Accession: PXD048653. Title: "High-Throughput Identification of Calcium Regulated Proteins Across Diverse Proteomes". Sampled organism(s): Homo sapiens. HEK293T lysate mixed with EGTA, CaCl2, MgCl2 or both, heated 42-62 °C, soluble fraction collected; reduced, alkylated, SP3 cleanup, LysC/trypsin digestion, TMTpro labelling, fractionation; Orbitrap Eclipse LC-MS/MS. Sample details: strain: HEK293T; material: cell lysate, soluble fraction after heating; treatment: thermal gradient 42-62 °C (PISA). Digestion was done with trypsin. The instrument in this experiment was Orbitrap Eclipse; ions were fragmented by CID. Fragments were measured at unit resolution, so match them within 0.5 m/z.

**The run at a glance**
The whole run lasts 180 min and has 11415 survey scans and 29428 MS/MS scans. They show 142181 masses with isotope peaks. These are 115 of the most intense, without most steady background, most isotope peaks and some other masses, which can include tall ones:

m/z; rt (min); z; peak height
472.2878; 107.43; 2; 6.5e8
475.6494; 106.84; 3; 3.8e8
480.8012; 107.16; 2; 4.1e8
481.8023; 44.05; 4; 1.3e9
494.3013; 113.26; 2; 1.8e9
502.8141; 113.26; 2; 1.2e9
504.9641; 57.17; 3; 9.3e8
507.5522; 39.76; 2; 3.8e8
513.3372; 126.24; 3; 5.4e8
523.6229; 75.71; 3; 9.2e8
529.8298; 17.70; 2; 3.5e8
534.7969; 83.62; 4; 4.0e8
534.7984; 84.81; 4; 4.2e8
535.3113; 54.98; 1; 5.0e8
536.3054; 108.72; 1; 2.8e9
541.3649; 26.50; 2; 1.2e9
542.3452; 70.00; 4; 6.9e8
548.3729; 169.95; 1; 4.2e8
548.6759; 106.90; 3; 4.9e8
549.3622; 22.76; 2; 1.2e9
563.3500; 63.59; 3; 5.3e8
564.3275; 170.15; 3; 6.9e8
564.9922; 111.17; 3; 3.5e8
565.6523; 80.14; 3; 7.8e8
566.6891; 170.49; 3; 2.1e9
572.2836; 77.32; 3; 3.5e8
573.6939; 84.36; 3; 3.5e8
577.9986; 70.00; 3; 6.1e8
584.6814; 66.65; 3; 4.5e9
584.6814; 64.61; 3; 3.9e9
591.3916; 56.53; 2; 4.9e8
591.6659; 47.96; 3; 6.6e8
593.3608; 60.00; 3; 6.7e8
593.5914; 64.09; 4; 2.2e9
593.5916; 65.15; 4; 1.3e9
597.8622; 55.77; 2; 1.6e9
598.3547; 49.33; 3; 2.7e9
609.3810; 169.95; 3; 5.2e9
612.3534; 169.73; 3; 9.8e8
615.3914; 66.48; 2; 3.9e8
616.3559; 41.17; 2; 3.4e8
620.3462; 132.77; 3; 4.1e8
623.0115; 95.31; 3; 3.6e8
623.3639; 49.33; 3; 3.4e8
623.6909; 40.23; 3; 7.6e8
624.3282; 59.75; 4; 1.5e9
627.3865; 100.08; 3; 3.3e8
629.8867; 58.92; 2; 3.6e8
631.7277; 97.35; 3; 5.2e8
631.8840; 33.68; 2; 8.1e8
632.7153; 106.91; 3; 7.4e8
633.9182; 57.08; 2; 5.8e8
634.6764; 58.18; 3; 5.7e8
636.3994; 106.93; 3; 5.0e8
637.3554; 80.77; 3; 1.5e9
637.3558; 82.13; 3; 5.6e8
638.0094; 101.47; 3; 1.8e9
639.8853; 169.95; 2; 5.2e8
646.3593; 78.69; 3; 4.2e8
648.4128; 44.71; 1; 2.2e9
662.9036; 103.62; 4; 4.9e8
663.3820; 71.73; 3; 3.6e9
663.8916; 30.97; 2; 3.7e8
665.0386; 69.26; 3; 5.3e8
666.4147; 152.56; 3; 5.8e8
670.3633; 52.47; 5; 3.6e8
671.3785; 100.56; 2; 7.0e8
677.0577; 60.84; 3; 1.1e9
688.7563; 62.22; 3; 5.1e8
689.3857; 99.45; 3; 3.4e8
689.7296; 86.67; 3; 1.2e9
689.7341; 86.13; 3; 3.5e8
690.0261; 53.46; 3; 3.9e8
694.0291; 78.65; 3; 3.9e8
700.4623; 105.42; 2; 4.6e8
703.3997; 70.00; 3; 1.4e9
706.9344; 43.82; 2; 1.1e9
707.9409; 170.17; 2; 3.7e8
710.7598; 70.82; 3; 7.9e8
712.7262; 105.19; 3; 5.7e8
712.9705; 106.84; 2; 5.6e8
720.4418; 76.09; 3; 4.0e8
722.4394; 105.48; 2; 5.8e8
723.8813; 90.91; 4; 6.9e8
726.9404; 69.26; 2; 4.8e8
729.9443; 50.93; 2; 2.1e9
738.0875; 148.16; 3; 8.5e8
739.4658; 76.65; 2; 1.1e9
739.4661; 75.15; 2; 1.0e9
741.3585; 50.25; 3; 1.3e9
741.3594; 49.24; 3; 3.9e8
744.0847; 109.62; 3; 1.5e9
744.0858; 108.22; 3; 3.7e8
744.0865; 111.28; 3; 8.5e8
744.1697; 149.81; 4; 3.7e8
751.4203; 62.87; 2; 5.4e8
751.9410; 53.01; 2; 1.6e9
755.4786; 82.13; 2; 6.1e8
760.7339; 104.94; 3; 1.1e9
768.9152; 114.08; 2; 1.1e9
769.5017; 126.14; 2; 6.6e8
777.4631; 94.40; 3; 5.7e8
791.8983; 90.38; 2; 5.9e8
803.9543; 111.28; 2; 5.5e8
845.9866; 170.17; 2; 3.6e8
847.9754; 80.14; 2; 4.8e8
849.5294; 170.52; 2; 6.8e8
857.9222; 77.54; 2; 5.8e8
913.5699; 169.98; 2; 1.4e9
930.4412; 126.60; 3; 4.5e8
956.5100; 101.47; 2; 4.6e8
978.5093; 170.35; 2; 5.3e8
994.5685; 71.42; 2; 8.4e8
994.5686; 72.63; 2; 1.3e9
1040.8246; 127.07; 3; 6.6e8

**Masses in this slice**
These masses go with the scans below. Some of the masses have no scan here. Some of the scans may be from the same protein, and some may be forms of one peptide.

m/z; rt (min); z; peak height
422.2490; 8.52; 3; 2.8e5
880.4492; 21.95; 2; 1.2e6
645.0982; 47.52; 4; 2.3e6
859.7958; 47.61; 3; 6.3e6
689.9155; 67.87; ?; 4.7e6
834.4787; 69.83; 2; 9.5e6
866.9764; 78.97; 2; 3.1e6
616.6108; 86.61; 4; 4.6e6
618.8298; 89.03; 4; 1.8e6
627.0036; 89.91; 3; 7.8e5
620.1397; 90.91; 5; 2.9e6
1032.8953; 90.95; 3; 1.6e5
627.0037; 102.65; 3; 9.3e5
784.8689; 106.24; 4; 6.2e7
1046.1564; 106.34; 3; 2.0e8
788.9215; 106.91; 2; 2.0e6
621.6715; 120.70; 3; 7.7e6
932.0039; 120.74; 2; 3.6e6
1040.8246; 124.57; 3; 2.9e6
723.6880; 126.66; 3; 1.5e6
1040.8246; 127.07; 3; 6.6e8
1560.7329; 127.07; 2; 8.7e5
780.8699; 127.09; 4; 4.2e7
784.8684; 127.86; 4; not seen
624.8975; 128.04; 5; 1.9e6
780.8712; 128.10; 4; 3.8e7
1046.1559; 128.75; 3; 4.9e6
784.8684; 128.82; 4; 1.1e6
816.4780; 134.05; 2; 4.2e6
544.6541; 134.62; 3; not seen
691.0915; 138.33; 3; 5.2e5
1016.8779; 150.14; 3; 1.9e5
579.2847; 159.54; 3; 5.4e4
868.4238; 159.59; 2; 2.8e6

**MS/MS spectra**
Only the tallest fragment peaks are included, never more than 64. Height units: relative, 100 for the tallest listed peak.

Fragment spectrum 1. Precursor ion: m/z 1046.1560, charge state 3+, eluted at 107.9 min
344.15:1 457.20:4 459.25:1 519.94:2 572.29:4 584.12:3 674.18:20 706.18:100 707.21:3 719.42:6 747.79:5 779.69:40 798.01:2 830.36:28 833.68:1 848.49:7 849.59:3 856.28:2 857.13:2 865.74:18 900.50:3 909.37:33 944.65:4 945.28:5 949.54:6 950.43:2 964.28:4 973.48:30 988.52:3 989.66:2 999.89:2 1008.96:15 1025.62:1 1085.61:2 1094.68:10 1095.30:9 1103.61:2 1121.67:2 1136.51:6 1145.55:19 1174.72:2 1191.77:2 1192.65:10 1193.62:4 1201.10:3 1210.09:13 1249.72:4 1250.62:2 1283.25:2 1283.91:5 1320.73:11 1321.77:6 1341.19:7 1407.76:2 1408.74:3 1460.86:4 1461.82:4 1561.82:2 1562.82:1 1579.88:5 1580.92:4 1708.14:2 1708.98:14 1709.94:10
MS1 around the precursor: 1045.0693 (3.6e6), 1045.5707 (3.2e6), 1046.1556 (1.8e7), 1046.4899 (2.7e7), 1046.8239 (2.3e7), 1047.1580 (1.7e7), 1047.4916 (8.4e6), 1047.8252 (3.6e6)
First choice: (ac)-ADDLDFETGDAGASATFPM(ox)QC(cam)SALRK(tmtpro) (prob. 99%)
Source protein: Eukaryotic translation initiation factor 5A-1 (EIF5A, P63241) (or a close relative)
Explained peaks: 706.18 [y(9) 2+], 779.69 [y(10) 2+], 909.37 [y(13) 2+], 973.48 [y(15) 2+], 830.36 [b(7)-H2O or y(11) 2+], 1145.55 [y(19) 2+], 865.74 [y(12) 2+], 1008.96 [y(16) 2+ or y(25) 3+], 1320.73 [b(13)], 1094.68 [y(18) 2+], 1192.65 [b(11)], 848.49 [b(7)], 719.42 [b(6)], 1321.77 [b(13) isotope], 949.54 [b(8)], 1579.88 [b(16)], 457.20 [b(4)], 1580.92 [b(16) isotope], 572.29 [b(5)], 1193.62 [b(11) isotope], 1249.72 [b(12)], 944.65 [y(14) 2+], 988.52 [b(9)-H2O], 849.59 [b(7) isotope], 584.12 [y(7) 2+], 1250.62 [b(12) isotope], 1561.82 [b(16)-H2O], 1283.25 [y(21) 2+], 950.43 [b(8) isotope], 1407.76 [b(14)], 989.66 [b(9)-H2O isotope], 1562.82 [b(16)-H2O isotope]

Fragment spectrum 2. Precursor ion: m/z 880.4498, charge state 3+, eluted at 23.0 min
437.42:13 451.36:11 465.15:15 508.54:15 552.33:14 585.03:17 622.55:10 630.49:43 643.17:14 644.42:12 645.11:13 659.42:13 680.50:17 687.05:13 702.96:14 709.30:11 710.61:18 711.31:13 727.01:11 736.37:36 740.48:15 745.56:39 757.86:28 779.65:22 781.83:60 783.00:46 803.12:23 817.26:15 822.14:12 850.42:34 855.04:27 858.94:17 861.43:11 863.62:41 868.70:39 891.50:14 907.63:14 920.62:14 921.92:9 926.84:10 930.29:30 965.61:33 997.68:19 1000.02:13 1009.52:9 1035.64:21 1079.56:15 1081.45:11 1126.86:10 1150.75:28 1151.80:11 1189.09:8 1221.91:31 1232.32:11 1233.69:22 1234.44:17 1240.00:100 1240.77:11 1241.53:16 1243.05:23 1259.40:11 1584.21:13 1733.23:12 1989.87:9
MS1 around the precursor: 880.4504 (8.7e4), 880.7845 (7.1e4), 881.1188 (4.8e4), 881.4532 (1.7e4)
First choice: (tmtpro)-C(cam)SQVQQDHLNQTDASATK(tmtpro) (prob. 99%)
Source protein: Protein Hook homolog 1 (HOOK1, Q9UJC3)
Explained peaks: 1240.00 [y(9)], 781.83 [y(5)], 863.62 [b(12)-H2O 2+], 745.56 [y(11) 2+], 965.61 [b(14) 2+], 930.29 [b(13) 2+], 757.86 [b(10) 2+], 1150.75 [b(7)], 803.12 [y(12) 2+], 779.65 [b(4)], 997.68 [y(7)], 710.61 [y(4)], 680.50 [b(3)], 552.33 [b(2) or y(2)], 907.63 [b(5)], 437.42 [a(1)], 1733.23 [y(13)], 822.14 [b(11) 2+], 1151.80 [b(7) isotope], 451.36 [y(1)]

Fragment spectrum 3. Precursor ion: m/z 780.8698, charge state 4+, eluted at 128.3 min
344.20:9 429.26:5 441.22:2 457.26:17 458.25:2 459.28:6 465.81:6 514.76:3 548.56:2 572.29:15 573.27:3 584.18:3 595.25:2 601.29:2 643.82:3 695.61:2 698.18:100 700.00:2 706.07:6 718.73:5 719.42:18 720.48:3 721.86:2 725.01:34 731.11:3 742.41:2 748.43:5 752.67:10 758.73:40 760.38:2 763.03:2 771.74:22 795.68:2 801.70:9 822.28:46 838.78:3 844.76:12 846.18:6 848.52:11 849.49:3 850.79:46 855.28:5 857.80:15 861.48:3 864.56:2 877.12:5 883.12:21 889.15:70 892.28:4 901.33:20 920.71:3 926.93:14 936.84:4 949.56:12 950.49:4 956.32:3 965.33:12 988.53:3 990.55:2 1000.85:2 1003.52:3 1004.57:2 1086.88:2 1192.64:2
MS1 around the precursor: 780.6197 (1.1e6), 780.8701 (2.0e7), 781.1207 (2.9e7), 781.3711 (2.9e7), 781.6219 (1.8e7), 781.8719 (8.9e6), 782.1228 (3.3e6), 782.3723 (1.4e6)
Against scan 1, this peptide measures about 16.00 Da lighter. Shared peaks include that scan's b(4), b(5), b(6), b(7) and b(8). Moved by the same mass, divided by the ion's charge: scan 1's y(9) 2+ to 698.18, y(10) 2+ to 771.74, y(12) 2+ to 857.80, y(13) 2+ to 901.33, y(15) 2+ to 965.33.
First choice: (ac)-ADDLDFETGDAGASATFPMQC(cam)SALRK(tmtpro) (prob. 99%)
Source protein: Eukaryotic translation initiation factor 5A-1 (EIF5A, P63241) (or a close relative)
Explained peaks: 698.18 [y(9) 2+], 889.15 [y(22) 3+], 822.28 [y(11) 2+], 850.79 [y(21) 3+], 758.73 [y(19) 3+], 725.01 [y(18) 3+], 771.74 [y(10) 2+], 901.33 [y(13) 2+], 719.42 [b(6)], 457.26 [b(4)], 572.29 [b(5)], 857.80 [y(12) 2+], 926.93 [y(23) 3+], 965.33 [y(15) 2+], 949.56 [b(8)], 848.52 [b(7)], 344.20 [b(3)], 801.70 [y(20) 3+], 429.26 [a(4)], 950.49 [b(8) isotope], 849.49 [b(7) isotope], 988.53 [b(9)-H2O], 573.27 [b(5) isotope], 458.25 [b(4) isotope]

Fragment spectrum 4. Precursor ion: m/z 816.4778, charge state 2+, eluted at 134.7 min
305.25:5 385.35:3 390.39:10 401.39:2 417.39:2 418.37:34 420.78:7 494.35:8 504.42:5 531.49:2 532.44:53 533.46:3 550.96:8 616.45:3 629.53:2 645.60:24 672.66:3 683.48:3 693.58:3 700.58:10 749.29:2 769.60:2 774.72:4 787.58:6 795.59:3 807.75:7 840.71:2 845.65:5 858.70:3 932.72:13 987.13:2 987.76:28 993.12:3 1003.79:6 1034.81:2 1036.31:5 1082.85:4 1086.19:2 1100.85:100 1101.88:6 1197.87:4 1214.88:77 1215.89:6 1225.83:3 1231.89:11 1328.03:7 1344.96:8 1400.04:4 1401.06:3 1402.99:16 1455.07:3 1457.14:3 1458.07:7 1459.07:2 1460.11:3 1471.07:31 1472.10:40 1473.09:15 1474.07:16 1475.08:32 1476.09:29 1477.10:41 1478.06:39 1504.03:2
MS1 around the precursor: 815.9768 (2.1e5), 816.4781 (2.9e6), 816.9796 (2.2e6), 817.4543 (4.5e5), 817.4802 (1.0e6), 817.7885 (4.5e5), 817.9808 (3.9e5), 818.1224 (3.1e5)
First choice: (tmtpro)-LNPASAEIMLLR (prob. 99%)
Source protein: Protein Hook homolog 1 (HOOK1, Q9UJC3)
Explained peaks: 1100.85 [y(10)], 1214.88 [y(11)], 532.44 [y(4) or b(2)], 418.37 [b(1)], 987.76 [b(7)], 645.60 [y(5)], 932.72 [y(8)], 1231.89 [b(9)], 700.58 [b(4)], 390.39 [a(1)], 550.96 [y(10) 2+], 1344.96 [b(10)], 1328.03 [b(10)-NH3], 1458.07 [b(11)], 807.75 [parent-H2O 2+], 1101.88 [y(10) isotope], 1003.79 [y(9)], 1215.89 [y(11) isotope], 787.58 [b(5)], 845.65 [y(7)], 1197.87 [y(11)-NH3], 774.72 [y(6)], 683.48 [b(4)-NH3], 672.66 [a(4)], 858.70 [b(6)], 401.39 [y(3)], 840.71 [b(6)-H2O], 1459.07 [b(11) isotope], 769.60 [b(5)-H2O], 629.53 [b(3)]

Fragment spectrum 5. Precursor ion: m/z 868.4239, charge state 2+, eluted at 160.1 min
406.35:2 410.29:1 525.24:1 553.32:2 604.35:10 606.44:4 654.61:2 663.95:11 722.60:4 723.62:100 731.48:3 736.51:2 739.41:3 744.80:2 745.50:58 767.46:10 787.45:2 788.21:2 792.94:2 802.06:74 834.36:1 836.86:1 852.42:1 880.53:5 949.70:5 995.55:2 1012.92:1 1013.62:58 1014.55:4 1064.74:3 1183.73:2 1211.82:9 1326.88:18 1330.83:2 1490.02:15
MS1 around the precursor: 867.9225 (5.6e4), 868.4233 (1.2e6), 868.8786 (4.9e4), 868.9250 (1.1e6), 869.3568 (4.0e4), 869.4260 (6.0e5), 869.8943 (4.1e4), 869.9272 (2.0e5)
First choice: (tmtpro)-TFGIPEDFDYID (prob. 99%)
Source protein: Meiotic nuclear division protein 1 homolog (MND1, Q9BWT6)
Explained peaks: 723.62 [b(4)], 1013.62 [y(8)], 1326.88 [b(9)], 1490.02 [b(10)], 1211.82 [b(8)], 949.70 [b(6)], 1014.55 [y(8) isotope], 1064.74 [b(7)], 1330.83 [y(11)], 787.45 [y(6)], 995.55 [y(8)-H2O], 1183.73 [y(10)], 410.29 [y(3)]

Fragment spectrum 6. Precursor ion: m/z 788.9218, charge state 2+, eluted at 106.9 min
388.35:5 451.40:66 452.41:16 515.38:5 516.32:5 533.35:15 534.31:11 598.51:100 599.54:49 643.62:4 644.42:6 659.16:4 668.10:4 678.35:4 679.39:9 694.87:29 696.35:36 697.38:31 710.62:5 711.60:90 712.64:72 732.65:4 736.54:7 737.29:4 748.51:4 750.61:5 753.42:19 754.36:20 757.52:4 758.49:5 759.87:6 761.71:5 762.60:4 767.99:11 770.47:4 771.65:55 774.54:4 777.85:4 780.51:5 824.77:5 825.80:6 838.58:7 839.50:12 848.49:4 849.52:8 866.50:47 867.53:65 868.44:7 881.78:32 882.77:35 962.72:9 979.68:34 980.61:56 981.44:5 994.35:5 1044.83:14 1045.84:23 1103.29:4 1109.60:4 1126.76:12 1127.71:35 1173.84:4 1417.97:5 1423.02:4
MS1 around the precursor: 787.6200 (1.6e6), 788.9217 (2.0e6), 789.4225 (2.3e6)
First choice: (ac)-M(ox)TNQYGILFK(tmtpro) (prob. 99%)
Source protein: Superkiller complex protein 8 (SKIC8, Q9GZS3)
Explained peaks: 598.51 [y(2)], 711.60 [y(3)], 451.40 [y(1)], 599.54 [y(2) isotope], 866.50 [b(7)], 696.35 [b(5)], 979.68 [b(8)], 881.78 [y(5)], 694.87 [y(9) 2+], 753.42 [b(6)], 452.41 [y(1) isotope], 533.35 [b(4)], 1044.83 [y(6)], 1126.76 [b(9)], 679.39 [b(5)-NH3], 849.52 [b(7)-NH3], 838.58 [a(7)], 388.35 [b(3)-NH3], 516.32 [b(4)-NH3], 824.77 [y(4)], 515.38 [b(4)-H2O], 848.49 [b(7)-H2O], 678.35 [b(5)-H2O], 1109.60 [b(9)-NH3]

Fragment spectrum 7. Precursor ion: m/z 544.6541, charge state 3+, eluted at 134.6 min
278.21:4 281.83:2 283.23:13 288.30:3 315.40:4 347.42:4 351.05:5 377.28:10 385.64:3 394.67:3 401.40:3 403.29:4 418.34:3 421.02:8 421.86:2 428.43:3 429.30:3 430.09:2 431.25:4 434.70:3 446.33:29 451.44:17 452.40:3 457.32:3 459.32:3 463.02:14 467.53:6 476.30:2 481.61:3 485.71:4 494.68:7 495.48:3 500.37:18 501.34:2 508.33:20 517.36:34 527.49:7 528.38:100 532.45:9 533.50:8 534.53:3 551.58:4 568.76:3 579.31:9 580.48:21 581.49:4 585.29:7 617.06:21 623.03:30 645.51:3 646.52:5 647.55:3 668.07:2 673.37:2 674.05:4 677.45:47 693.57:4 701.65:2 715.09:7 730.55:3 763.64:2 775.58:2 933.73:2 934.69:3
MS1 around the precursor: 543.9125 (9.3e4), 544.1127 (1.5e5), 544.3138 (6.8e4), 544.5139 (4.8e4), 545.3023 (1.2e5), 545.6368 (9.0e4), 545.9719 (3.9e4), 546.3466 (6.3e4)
The same neutral mass as scan 4, in a different charge state and at about the same time. Shared peaks include that scan's b(1), y(3) and y(5).
First choice: (tmtpro)-LNPASAEIMLLR (prob. 90%)
Source protein: Protein Hook homolog 1 (HOOK1, Q9UJC3)
Explained peaks: 532.45 [y(4) or b(2)], 421.02 [b(6)-H2O 2+], 418.34 [b(1)], 401.40 [y(3)], 288.30 [y(2)], 645.51 [y(5)]

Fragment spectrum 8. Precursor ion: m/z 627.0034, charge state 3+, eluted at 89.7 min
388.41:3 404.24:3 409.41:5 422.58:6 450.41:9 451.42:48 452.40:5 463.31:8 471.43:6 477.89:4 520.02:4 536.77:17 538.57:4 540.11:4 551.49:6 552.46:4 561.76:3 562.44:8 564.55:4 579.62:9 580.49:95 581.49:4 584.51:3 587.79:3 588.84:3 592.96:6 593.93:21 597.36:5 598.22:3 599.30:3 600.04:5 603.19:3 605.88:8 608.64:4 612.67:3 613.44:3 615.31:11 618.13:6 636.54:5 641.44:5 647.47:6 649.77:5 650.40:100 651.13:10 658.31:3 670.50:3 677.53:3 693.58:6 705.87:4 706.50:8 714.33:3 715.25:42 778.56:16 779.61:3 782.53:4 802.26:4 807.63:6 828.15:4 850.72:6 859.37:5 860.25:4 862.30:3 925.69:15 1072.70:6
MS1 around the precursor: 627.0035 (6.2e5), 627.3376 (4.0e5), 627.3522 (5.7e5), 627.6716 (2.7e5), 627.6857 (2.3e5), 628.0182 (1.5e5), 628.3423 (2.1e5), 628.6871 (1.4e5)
First choice: (tmtpro)-NVEMFM(ox)NIEK(tmtpro) (prob. 99%)
Source protein: SWI/SNF complex subunit SMARCC1 (SMARCC1, Q92922)
Explained peaks: 650.40 [b(8) 2+], 580.49 [y(2)], 451.42 [y(1)], 715.25 [b(9) 2+], 593.93 [b(7) 2+], 536.77 [b(6) 2+], 778.56 [b(4)], 925.69 [b(5)], 562.44 [y(2)-H2O], 693.58 [y(3)], 647.47 [b(3)], 1072.70 [b(6)], 807.63 [y(4)], 551.49 [y(6) 2+], 452.40 [y(1) isotope], 477.89 [y(5) 2+], 581.49 [y(2) isotope], 779.61 [b(4) isotope]

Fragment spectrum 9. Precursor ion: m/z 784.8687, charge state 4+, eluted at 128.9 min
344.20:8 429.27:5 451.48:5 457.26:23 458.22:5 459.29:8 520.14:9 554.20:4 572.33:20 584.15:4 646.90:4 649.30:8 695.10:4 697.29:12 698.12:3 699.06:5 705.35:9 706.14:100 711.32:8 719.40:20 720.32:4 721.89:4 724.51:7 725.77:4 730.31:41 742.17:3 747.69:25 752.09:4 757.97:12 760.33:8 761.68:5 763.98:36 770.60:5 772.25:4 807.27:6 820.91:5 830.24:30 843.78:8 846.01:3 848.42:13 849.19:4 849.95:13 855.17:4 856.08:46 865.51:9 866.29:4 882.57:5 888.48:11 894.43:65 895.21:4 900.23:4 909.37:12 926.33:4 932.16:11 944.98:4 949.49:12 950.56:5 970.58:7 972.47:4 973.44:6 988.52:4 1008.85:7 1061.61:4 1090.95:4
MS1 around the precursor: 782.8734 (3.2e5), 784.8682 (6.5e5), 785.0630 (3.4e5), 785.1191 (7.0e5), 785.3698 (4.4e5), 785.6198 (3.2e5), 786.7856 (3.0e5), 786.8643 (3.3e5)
The same neutral mass as scan 1, at another charge, but 21 min later. Shared peaks include that scan's b(4), b(5), b(6), b(7), b(8), y(9) 2+, y(12) 2+ and y(13) 2+.
First choice: (ac)-ADDLDFETGDAGASATFPM(ox)QC(cam)SALRK(tmtpro) (prob. 98%)
Source protein: Eukaryotic translation initiation factor 5A-1 (EIF5A, P63241) (or a close relative)
Explained peaks: 706.14 [y(9) 2+], 894.43 [y(22) 3+], 856.08 [y(21) 3+], 730.31 [y(18) 3+], 763.98 [y(19) 3+], 830.24 [y(11) 2+], 457.26 [b(4)], 719.40 [b(6)], 572.33 [b(5)], 848.42 [b(7)], 949.49 [b(8)], 909.37 [y(13) 2+], 932.16 [y(23) 3+], 865.51 [y(12) 2+], 520.14 [y(6) 2+], 344.20 [b(3)], 458.22 [b(4) isotope], 451.48 [y(1)], 950.56 [b(8) isotope], 988.52 [b(9)-H2O], 720.32 [b(6) isotope]

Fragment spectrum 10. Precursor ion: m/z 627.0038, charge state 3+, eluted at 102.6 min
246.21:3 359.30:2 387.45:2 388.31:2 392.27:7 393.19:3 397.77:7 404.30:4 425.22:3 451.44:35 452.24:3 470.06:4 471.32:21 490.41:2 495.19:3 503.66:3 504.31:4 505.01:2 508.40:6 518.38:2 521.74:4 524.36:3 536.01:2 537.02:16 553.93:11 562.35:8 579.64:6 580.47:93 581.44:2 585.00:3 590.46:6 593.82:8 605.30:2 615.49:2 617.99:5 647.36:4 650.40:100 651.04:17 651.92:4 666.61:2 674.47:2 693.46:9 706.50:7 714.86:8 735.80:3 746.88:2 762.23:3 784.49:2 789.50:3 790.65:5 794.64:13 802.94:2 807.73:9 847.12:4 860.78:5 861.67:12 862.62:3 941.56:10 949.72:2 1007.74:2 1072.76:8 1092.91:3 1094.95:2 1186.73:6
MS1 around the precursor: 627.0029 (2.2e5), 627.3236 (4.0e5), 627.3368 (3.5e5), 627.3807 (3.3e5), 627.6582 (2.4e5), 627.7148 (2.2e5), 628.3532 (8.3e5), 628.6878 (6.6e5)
Same precursor as scan 8, but 13 min later. A modification may sit on another residue here, which would move the fragments between the two sites. Recurring here: that scan's b(6) 2+, b(7) 2+, b(8) 2+, b(9) 2+, y(1), y(2), y(3) and y(4).
First choice: (tmtpro)-NVEM(ox)FMNIEK(tmtpro) (prob. 99%)
Source protein: SWI/SNF complex subunit SMARCC1 (SMARCC1, Q92922)
Explained peaks: 650.40 [b(8) 2+], 580.47 [y(2)], 451.44 [y(1)], 471.32 [b(5) 2+], 537.02 [b(6) 2+], 794.64 [b(4)], 941.56 [b(5)], 807.73 [y(4)], 693.46 [y(3)], 562.35 [y(2)-H2O], 714.86 [b(9) 2+], 593.82 [b(7) 2+], 1072.76 [b(6)], 1186.73 [b(7)], 647.36 [b(3)], 470.06 [y(5) 2+], 452.24 [y(1) isotope], 518.38 [b(2)], 581.44 [y(2) isotope], 490.41 [a(2)]

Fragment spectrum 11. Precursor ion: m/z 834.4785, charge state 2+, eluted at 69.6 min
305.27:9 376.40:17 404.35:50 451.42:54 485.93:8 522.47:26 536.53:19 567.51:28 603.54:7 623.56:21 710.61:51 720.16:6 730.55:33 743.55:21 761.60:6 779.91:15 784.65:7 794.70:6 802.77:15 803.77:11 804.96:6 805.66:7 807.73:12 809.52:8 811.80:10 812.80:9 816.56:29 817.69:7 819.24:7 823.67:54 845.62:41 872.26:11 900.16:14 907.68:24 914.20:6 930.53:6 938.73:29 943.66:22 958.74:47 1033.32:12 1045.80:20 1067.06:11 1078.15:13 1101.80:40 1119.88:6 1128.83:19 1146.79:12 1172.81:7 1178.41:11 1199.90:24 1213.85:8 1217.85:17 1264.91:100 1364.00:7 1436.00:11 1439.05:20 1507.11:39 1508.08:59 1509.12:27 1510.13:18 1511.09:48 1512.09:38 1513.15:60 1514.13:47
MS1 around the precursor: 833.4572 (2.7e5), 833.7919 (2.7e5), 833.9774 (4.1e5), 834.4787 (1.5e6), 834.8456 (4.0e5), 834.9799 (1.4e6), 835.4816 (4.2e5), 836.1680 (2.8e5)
First choice: (tmtpro)-VYYDISTAK(tmtpro) (prob. 99%)
Source protein: Rho-associated protein kinase 2 (ROCK2, O75116)
Explained peaks: 1264.91 [y(8)], 451.42 [y(1)], 823.67 [y(5)], 710.61 [y(4)], 404.35 [b(1)], 958.74 [b(5)], 845.62 [b(4)], 1101.80 [y(7)], 730.55 [b(3)], 938.73 [y(6)], 567.51 [b(2)], 522.47 [y(2)], 623.56 [y(3)], 1045.80 [b(6)], 1128.83 [b(7)-H2O], 1217.85 [b(8)], 376.40 [a(1)], 1146.79 [b(7)], 805.66 [y(5)-H2O]

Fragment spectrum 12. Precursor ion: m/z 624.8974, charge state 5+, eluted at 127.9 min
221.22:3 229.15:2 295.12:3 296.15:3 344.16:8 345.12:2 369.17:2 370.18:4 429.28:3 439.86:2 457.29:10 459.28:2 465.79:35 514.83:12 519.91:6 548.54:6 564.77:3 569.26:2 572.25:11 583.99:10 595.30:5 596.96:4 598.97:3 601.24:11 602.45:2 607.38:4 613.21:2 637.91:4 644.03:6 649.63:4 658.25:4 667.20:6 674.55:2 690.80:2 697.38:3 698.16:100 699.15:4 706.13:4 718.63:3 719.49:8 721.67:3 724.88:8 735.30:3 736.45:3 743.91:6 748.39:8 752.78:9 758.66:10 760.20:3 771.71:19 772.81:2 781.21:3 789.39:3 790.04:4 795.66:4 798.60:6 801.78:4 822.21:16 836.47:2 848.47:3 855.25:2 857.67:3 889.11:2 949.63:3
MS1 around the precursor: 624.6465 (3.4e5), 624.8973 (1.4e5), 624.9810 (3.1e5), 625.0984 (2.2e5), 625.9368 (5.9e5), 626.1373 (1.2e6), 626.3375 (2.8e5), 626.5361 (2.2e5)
The same neutral mass as scan 3, at another charge and at about the same time. The peaks in common include scan 3's b(5), b(6), b(7), y(9) 2+, y(10) 2+, y(11) 2+, y(18) 3+ and y(19) 3+.
First choice: (ac)-ADDLDFETGDAGASATFPMQC(cam)SALRK(tmtpro) (prob. 99%)
Source protein: Eukaryotic translation initiation factor 5A-1 (EIF5A, P63241) (or a close relative)
Explained peaks: 698.16 [y(9) 2+], 771.71 [y(10) 2+], 822.21 [y(11) 2+], 572.25 [b(5)], 601.24 [y(13) 3+], 457.29 [b(4)], 583.99 [y(7) 2+], 758.66 [y(19) 3+], 752.78 [y(19)-H2O 3+ or y(19)-NH3 3+], 724.88 [y(18) 3+], 719.49 [b(6)], 344.16 [b(3)], 607.38 [y(2)], 848.47 [b(7)], 229.15 [b(2)]

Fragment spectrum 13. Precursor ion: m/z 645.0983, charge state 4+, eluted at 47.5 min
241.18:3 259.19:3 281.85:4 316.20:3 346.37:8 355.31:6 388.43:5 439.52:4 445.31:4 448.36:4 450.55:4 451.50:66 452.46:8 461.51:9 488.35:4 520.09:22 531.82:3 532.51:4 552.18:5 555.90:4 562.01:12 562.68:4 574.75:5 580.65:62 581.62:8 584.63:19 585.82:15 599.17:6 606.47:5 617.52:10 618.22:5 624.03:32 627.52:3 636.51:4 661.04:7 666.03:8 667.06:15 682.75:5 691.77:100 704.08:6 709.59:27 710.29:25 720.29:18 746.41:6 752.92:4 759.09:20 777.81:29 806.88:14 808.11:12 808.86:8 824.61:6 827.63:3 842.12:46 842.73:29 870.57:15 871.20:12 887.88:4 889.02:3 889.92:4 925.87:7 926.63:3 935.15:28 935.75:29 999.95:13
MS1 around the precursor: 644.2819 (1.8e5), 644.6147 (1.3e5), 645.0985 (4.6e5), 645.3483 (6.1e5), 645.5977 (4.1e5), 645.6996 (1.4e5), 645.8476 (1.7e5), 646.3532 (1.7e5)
First choice: (tmtpro)-STLK(tmtpro)EDVGDEGEEEK(tmtpro) (prob. 99%)
Source protein: Cytoplasmic dynein 1 heavy chain 1 (DYNC1H1, Q14204)
Explained peaks: 691.77 [b(7) 2+], 451.50 [y(1)], 580.65 [y(2)], 842.12 [b(10) 2+], 777.81 [b(9) 2+], 935.15 [b(12) 2+], 709.59 [y(3)], 520.09 [b(4) 2+], 584.63 [b(5) 2+], 720.29 [b(8) 2+], 870.57 [b(11) 2+], 999.95 [b(13) 2+], 452.46 [y(1) isotope], 581.62 [y(2) isotope], 599.17 [y(8) 2+], 606.47 [b(3)]

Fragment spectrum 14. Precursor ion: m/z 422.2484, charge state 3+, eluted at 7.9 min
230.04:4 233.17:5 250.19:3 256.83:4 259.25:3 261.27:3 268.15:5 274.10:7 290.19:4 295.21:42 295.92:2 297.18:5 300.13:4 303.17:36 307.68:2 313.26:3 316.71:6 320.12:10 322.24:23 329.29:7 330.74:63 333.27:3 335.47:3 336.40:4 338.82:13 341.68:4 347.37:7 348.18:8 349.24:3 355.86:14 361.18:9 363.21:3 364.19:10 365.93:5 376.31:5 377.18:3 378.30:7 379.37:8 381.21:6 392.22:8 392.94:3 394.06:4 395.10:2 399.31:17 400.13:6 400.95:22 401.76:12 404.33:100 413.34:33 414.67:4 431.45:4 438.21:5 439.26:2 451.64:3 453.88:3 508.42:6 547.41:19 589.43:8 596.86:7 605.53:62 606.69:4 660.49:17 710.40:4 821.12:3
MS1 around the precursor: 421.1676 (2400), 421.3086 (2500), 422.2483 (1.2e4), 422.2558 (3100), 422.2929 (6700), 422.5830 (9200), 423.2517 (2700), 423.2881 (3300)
First choice: no reliable match

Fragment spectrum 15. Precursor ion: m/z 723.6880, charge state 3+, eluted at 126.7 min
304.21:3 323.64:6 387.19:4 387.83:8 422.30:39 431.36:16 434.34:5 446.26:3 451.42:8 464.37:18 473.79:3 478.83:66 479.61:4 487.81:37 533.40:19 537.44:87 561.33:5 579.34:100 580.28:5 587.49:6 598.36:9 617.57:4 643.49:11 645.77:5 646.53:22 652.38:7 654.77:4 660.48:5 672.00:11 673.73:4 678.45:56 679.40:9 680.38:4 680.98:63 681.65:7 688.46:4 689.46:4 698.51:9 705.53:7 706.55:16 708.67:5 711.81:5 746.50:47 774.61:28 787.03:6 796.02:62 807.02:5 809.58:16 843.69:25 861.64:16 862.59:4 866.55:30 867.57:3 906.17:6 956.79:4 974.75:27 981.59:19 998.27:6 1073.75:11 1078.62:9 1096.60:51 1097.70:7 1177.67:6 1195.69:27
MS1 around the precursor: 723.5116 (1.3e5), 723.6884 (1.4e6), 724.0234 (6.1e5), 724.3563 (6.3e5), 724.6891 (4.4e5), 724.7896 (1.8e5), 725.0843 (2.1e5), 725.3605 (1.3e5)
First choice: (tmtpro)-EVLQSLVDDGMVDC(cam)ER (prob. 99%)
Source protein: Meiotic nuclear division protein 1 homolog (MND1, Q9BWT6)
Explained peaks: 579.34 [y(4)], 537.44 [b(7) 2+], 680.98 [b(10) 2+], 796.02 [b(12) 2+], 678.45 [y(5)], 1096.60 [y(9)], 746.50 [b(11) 2+], 866.55 [y(7)], 774.61 [b(4)], 974.75 [b(6)], 1195.69 [y(10)], 843.69 [b(5)-H2O], 646.53 [b(3)], 533.40 [b(2)], 981.59 [y(8)], 464.37 [y(3)], 861.64 [b(5)], 431.36 [b(5) 2+], 809.58 [y(6)], 672.00 [b(10)-H2O 2+], 643.49 [b(9)-H2O 2+], 1073.75 [b(7)], 679.40 [y(5) isotope], 698.51 [y(12) 2+], 598.36 [y(10) 2+], 1097.70 [y(9) isotope], 998.27 [b(15) 2+], 787.03 [b(12)-H2O 2+], 660.48 [y(5)-H2O], 434.34 [b(1)], 561.33 [y(4)-H2O], 580.28 [y(4) isotope], 862.59 [b(5) isotope], 956.79 [b(6)-H2O], 304.21 [y(2)], 867.57 [y(7) isotope], 446.26 [y(3)-H2O]

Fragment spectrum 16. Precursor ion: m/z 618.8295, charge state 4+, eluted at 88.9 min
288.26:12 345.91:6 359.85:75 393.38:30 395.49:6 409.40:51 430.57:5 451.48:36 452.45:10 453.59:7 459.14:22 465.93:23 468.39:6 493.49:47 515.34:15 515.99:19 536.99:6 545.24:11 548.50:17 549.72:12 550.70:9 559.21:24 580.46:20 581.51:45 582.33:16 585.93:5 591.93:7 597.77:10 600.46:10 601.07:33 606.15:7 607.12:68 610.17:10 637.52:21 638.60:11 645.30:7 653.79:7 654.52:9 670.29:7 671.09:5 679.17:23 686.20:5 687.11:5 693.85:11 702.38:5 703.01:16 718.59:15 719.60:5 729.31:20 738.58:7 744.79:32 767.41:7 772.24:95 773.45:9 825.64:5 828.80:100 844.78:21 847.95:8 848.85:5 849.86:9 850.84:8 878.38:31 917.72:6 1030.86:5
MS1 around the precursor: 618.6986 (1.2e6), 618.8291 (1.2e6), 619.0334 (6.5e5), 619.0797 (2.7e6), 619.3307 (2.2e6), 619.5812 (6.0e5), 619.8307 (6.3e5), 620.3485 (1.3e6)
First choice: (tmtpro)-YLHVLWQQDAEPRDELR (prob. 99%)
Source protein: Ankyrin repeat domain-containing protein 54 (ANKRD54, Q6NXT1)
Explained peaks: 828.80 [y(13) 2+], 772.24 [y(12) 2+], 359.85 [b(3) 2+], 409.40 [b(4) 2+], 493.49 [y(8) 2+], 581.51 [b(2)], 744.79 [b(9) 2+], 878.38 [y(14) 2+], 393.38 [y(6) 2+], 559.21 [b(6) 2+], 465.93 [b(5) 2+], 679.17 [y(11) 2+], 844.78 [b(11) 2+], 729.31 [b(15) 3+], 582.33 [b(2) isotope], 515.34 [y(4)-NH3 or y(12) 3+], 718.59 [b(3)], 288.26 [y(2)], 767.41 [y(6)-H2O], 468.39 [b(1)], 719.60 [b(3) isotope]

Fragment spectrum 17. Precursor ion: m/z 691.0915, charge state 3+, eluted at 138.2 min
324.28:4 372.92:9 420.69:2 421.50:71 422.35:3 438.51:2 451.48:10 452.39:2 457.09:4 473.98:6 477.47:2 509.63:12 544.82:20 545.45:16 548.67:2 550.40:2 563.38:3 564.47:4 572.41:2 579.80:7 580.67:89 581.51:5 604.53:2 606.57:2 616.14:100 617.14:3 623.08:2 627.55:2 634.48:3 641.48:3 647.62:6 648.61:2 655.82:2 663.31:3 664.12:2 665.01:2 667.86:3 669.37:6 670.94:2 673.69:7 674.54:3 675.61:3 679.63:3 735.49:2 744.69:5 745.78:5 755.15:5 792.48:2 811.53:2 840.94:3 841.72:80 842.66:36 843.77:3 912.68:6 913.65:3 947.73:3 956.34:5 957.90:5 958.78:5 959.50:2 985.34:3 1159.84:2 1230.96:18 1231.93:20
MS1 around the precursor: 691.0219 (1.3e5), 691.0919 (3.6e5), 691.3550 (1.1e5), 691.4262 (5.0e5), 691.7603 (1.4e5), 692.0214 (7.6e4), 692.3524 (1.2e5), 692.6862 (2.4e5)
First choice: (tmtpro)-VGVLAMAAAAAPPPVK(tmtpro) (prob. 99%)
Source protein: ATPase family AAA domain-containing protein 5 (ATAD5, Q96QE3)
Explained peaks: 616.14 [b(11) 2+], 580.67 [b(10) 2+], 841.72 [y(5)], 421.50 [y(5) 2+], 842.66 [y(5) isotope], 544.82 [b(9) 2+], 1230.96 [b(11)], 509.63 [b(8) 2+], 451.48 [y(1)], 372.92 [y(4) 2+ or b(5) 2+], 673.69 [b(4)], 647.62 [y(3)], 912.68 [y(6)], 913.65 [y(6) isotope], 674.54 [b(4) isotope], 648.61 [y(3) isotope], 1159.84 [b(10)], 452.39 [y(1) isotope]

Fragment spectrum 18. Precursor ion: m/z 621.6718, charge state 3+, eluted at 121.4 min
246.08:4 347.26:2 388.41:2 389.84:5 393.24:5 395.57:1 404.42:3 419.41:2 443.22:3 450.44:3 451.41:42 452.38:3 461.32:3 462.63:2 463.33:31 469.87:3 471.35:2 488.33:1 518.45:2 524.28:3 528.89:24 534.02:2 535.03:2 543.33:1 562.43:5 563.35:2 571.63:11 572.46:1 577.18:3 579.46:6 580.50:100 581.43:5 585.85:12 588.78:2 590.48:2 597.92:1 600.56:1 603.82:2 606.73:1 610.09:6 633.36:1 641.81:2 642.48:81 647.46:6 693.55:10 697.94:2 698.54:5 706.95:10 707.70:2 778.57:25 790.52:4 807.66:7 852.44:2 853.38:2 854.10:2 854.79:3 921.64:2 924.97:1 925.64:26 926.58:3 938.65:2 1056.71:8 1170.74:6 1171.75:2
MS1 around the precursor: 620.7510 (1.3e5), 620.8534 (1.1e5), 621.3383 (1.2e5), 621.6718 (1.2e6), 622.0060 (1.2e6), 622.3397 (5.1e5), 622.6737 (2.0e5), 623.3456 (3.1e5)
Relative to scan 8, the neutral mass is about 15.99 Da lighter. Shared peaks include that scan's b(3), b(4), b(5), y(1), y(2), y(3) and y(4). Shifted by that mass, divided by the ion's charge: scan 8's b(6) to 1056.71, b(6) 2+ to 528.89, b(7) 2+ to 585.85, b(8) 2+ to 642.48, b(9) 2+ to 706.95.
First choice: (tmtpro)-NVEMFMNIEK(tmtpro) (prob. 99%)
Source protein: SWI/SNF complex subunit SMARCC1 (SMARCC1, Q92922)
Explained peaks: 580.50 [y(2)], 642.48 [b(8) 2+], 451.41 [y(1)], 463.33 [b(5) 2+], 925.64 [b(5)], 778.57 [b(4)], 528.89 [b(6) 2+], 585.85 [b(7) 2+], 706.95 [b(9) 2+], 693.55 [y(3)], 1056.71 [b(6)], 807.66 [y(4)], 647.46 [b(3)], 1170.74 [b(7)], 562.43 [y(2)-H2O], 581.43 [y(2) isotope], 469.87 [y(5) 2+], 452.38 [y(1) isotope], 404.42 [y(4) 2+], 926.58 [b(5) isotope], 563.35 [y(2)-H2O isotope], 921.64 [y(5)-NH3], 1171.75 [b(7) isotope], 419.41 [b(1)], 938.65 [y(5)]

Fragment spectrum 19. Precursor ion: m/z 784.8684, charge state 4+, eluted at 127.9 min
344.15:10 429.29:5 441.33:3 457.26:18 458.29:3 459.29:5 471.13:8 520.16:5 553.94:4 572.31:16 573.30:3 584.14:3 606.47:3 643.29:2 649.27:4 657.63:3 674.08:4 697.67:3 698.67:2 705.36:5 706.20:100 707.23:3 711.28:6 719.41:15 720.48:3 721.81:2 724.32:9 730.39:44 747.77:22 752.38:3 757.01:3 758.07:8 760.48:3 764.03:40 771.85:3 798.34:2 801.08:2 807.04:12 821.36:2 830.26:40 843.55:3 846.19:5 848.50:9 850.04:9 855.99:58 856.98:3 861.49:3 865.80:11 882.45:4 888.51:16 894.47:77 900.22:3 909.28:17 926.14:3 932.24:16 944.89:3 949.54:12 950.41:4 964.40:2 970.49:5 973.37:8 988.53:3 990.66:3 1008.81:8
The same precursor as scan 9. Shared peaks include that scan's y(11) 2+, y(12) 2+, y(13) 2+, y(18) 3+, y(19) 3+, y(21) 3+, y(22) 3+ and y(23) 3+.
First choice: (ac)-ADDLDFETGDAGASATFPM(ox)QC(cam)SALRK(tmtpro) (prob. 99%)
Source protein: Eukaryotic translation initiation factor 5A-1 (EIF5A, P63241) (or a close relative)
Explained peaks: 706.20 [y(9) 2+], 894.47 [y(22) 3+], 855.99 [y(21) 3+], 730.39 [y(18) 3+], 764.03 [y(19) 3+], 830.26 [y(11) 2+], 457.26 [b(4)], 909.28 [y(13) 2+], 932.24 [y(23) 3+], 572.31 [b(5)], 719.41 [b(6)], 807.04 [y(20) 3+], 949.54 [b(8)], 865.80 [y(12) 2+], 344.15 [b(3)], 848.50 [b(7)], 973.37 [y(15) 2+], 950.41 [b(8) isotope], 720.48 [b(6) isotope], 573.30 [b(5) isotope], 458.29 [b(4) isotope]

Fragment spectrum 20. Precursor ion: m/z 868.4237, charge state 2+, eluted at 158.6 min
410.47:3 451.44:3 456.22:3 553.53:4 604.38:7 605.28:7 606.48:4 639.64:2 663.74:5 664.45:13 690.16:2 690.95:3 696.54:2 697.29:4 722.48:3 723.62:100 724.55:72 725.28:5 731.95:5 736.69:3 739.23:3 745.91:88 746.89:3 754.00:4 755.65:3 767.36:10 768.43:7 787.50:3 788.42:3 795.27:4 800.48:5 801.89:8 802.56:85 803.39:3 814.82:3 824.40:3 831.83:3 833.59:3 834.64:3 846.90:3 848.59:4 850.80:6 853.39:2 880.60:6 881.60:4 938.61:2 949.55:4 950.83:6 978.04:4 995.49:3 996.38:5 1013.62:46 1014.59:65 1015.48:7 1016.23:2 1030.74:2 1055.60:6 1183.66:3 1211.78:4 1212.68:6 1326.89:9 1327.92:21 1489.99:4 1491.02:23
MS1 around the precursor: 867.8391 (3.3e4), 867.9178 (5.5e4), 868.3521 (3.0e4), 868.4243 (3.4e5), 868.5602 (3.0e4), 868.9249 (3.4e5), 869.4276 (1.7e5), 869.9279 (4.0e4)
Same precursor as scan 5, but 2 min earlier. Shared peaks include scan 5's b(6), b(8), b(9), b(10), y(3), y(6), y(8) and y(10).
First choice: (tmtpro)-TFGIPEDFDYID (prob. 98%)
Source protein: Meiotic nuclear division protein 1 homolog (MND1, Q9BWT6)
Explained peaks: 723.62 [b(4)], 802.56 [b(5)-H2O], 1013.62 [y(8)], 1326.89 [b(9)], 949.55 [b(6)], 553.53 [b(2)], 1211.78 [b(8)], 1489.99 [b(10)], 1183.66 [y(10)], 995.49 [y(8)-H2O], 803.39 [b(5)-H2O isotope], 410.47 [y(3)], 787.50 [y(6)]

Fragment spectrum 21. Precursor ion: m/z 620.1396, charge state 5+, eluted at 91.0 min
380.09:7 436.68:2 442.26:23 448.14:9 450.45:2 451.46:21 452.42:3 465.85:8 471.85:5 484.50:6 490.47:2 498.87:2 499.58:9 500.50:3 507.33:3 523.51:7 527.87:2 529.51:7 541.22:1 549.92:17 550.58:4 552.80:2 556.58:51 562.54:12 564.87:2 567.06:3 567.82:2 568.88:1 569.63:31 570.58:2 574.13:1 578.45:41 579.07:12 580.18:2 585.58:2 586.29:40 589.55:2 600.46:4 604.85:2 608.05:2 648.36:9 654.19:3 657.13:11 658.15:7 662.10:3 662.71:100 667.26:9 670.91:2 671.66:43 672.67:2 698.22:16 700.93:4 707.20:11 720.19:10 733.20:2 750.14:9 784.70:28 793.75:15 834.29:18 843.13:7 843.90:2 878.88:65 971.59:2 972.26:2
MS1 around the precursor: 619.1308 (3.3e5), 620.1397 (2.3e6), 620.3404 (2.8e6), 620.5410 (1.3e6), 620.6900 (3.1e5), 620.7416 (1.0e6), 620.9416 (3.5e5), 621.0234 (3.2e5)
First choice: (tmtpro)-QEQAHDDAIWSVAWGTNK(tmtpro)K(tmtpro) (prob. 99%)
Source protein: Superkiller complex protein 8 (SKIC8, Q9GZS3)
Explained peaks: 878.88 [b(13) 2+], 671.66 [y(6) 2+], 578.45 [y(5) 2+], 442.26 [y(2) 2+], 451.46 [y(1)], 549.92 [y(4) 2+], 793.75 [b(11) 2+], 657.13 [b(9) 2+ or y(12) 3+], 707.20 [y(7) 2+], 499.58 [y(3) 2+], 750.14 [b(10) 2+], 843.13 [b(12) 2+], 600.46 [b(8) 2+], 507.33 [b(6) 2+], 452.42 [y(1) isotope]

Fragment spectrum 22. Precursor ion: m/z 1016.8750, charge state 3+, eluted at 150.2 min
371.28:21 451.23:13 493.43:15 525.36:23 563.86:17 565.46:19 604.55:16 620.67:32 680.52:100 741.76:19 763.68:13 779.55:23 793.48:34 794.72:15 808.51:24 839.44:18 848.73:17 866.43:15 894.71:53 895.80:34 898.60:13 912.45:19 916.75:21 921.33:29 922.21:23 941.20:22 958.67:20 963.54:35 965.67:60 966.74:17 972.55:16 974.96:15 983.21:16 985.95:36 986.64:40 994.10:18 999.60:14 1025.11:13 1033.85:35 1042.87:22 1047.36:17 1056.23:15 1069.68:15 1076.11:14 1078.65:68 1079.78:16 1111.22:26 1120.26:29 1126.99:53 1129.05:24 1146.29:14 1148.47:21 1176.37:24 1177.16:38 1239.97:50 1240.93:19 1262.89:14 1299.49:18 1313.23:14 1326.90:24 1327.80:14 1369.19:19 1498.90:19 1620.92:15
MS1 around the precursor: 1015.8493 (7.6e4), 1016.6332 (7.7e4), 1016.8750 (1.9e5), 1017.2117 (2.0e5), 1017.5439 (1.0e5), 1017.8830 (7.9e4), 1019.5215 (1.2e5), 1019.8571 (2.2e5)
First choice: (tmtpro)-TQMNSFLLSTASQQEIATLDNK(tmtpro) (prob. 99%)
Source protein: SWI/SNF-related matrix-associated actin-dependent regulator of chromatin subfamily D member 1 (SMARCD1, Q96GM5)
Explained peaks: 680.52 [y(3)], 1078.65 [y(7)], 965.67 [y(6)], 894.71 [y(5)], 1126.99 [y(18)-H2O 2+ or b(7)], 1239.97 [b(8)], 985.95 [b(15) 2+], 1033.85 [b(16)-H2O 2+], 793.48 [y(4) or b(12) 2+], 895.80 [y(5) isotope], 620.67 [b(8) 2+], 1326.90 [b(9)], 1129.05 [b(18) 2+], 1176.37 [b(19)-H2O 2+], 779.55 [b(4)], 1042.87 [b(16) 2+], 565.46 [y(2)], 1240.93 [b(8) isotope], 1498.90 [b(11)], 966.74 [y(6) isotope], 848.73 [b(13)-H2O 2+ or b(5)-H2O], 1079.78 [y(7) isotope], 604.55 [y(8) 2+], 866.43 [b(5)], 1327.80 [b(9) isotope], 451.23 [y(1)]

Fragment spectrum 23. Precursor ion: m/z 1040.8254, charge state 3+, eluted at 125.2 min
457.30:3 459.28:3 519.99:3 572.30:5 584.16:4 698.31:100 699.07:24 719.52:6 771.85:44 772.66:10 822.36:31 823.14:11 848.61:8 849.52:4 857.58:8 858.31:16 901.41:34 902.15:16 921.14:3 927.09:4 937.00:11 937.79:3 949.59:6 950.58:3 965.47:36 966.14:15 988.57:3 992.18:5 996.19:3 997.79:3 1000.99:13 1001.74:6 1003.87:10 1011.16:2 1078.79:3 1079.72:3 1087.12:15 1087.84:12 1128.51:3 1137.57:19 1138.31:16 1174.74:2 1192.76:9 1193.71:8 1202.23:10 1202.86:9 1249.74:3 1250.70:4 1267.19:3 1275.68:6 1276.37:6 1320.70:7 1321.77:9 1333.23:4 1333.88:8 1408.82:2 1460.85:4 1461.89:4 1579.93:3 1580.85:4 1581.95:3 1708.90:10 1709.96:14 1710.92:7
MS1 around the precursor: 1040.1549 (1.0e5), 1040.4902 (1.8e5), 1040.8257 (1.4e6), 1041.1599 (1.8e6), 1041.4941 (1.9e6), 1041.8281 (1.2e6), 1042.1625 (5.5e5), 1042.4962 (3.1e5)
The same neutral mass as scan 12, in a different charge state, but 3 min earlier. Recurring here: scan 12's b(4), b(5), y(9) 2+, y(10) 2+ and y(11) 2+.
First choice: (ac)-ADDLDFETGDAGASATFPMQC(cam)SALRK(tmtpro) (prob. 99%)
Source protein: Eukaryotic translation initiation factor 5A-1 (EIF5A, P63241) (or a close relative)
Explained peaks: 698.31 [y(9) 2+], 771.85 [y(10) 2+], 965.47 [y(15) 2+], 901.41 [y(13) 2+], 822.36 [y(11) 2+], 1000.99 [y(16) 2+], 848.61 [b(7) or y(12)-H2O 2+], 857.58 [y(12) 2+], 1320.70 [b(13)], 572.30 [b(5)], 457.30 [b(4)], 519.99 [y(6) 2+]

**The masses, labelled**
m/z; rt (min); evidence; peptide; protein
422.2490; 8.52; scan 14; unlabelled; -
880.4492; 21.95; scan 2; (tmtpro)-C(cam)SQVQQDHLNQTDASATK(tmtpro); HOOK1
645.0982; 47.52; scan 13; (tmtpro)-STLK(tmtpro)EDVGDEGEEEK(tmtpro); DYNC1H1
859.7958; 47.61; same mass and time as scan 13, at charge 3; (tmtpro)-STLK(tmtpro)EDVGDEGEEEK(tmtpro); DYNC1H1
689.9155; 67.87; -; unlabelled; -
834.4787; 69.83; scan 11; (tmtpro)-VYYDISTAK(tmtpro); ROCK2
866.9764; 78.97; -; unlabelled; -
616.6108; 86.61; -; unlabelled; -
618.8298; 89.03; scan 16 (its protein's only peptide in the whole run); (tmtpro)-YLHVLWQQDAEPRDELR; ANKRD54 (rests on one peptide)
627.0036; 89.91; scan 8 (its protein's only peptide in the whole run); (tmtpro)-NVEMFM(ox)NIEK(tmtpro); SMARCC1 (rests on one peptide)
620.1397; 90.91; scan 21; (tmtpro)-QEQAHDDAIWSVAWGTNK(tmtpro)K(tmtpro); SKIC8
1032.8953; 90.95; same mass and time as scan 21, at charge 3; (tmtpro)-QEQAHDDAIWSVAWGTNK(tmtpro)K(tmtpro); SKIC8
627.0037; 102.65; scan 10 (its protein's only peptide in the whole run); (tmtpro)-NVEM(ox)FMNIEK(tmtpro); SMARCC1 (rests on one peptide)
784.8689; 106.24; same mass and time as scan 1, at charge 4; (ac)-ADDLDFETGDAGASATFPM(ox)QC(cam)SALRK(tmtpro); EIF5A (or a close relative)
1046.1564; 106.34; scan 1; (ac)-ADDLDFETGDAGASATFPM(ox)QC(cam)SALRK(tmtpro); EIF5A (or a close relative)
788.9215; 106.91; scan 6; (ac)-M(ox)TNQYGILFK(tmtpro); SKIC8
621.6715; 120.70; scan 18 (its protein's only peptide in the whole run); (tmtpro)-NVEMFMNIEK(tmtpro); SMARCC1 (rests on one peptide)
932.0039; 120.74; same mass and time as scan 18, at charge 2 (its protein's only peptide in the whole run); (tmtpro)-NVEMFMNIEK(tmtpro); SMARCC1 (rests on one peptide)
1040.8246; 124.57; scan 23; (ac)-ADDLDFETGDAGASATFPMQC(cam)SALRK(tmtpro); EIF5A (or a close relative)
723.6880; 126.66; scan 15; (tmtpro)-EVLQSLVDDGMVDC(cam)ER; MND1
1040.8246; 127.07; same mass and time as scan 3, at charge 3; (ac)-ADDLDFETGDAGASATFPMQC(cam)SALRK(tmtpro); EIF5A (or a close relative)
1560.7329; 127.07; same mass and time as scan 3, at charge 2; (ac)-ADDLDFETGDAGASATFPMQC(cam)SALRK(tmtpro); EIF5A (or a close relative)
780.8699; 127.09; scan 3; (ac)-ADDLDFETGDAGASATFPMQC(cam)SALRK(tmtpro); EIF5A (or a close relative)
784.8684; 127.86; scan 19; (ac)-ADDLDFETGDAGASATFPM(ox)QC(cam)SALRK(tmtpro); EIF5A (or a close relative)
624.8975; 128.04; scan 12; (ac)-ADDLDFETGDAGASATFPMQC(cam)SALRK(tmtpro); EIF5A (or a close relative)
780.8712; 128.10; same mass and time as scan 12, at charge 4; (ac)-ADDLDFETGDAGASATFPMQC(cam)SALRK(tmtpro); EIF5A (or a close relative)
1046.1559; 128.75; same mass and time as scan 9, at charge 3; (ac)-ADDLDFETGDAGASATFPM(ox)QC(cam)SALRK(tmtpro); EIF5A (or a close relative)
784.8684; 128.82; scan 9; (ac)-ADDLDFETGDAGASATFPM(ox)QC(cam)SALRK(tmtpro); EIF5A (or a close relative)
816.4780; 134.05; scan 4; (tmtpro)-LNPASAEIMLLR; HOOK1
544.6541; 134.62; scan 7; (tmtpro)-LNPASAEIMLLR; HOOK1
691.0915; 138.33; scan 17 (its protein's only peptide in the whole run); (tmtpro)-VGVLAMAAAAAPPPVK(tmtpro); ATAD5 (rests on one peptide)
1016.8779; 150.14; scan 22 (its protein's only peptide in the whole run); (tmtpro)-TQMNSFLLSTASQQEIATLDNK(tmtpro); SMARCD1 (rests on one peptide)
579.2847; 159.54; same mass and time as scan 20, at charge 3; (tmtpro)-TFGIPEDFDYID; MND1
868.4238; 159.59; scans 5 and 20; (tmtpro)-TFGIPEDFDYID; MND1

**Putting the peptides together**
- Scans 2, 4 and 7: 2 peptides of Protein Hook homolog 1 (HOOK1, Q9UJC3). These scans cover residues 432-449 and 624-635 of its 728 residues.
- Scans 5, 15 and 20: 2 peptides of Meiotic nuclear division protein 1 homolog (MND1, Q9BWT6). These scans cover residues 49-64 and 194-205 of its 205 residues.
- Scans 6 and 21: 2 peptides of Superkiller complex protein 8 (SKIC8, Q9GZS3). These scans cover residues 1-29 of its 305 residues.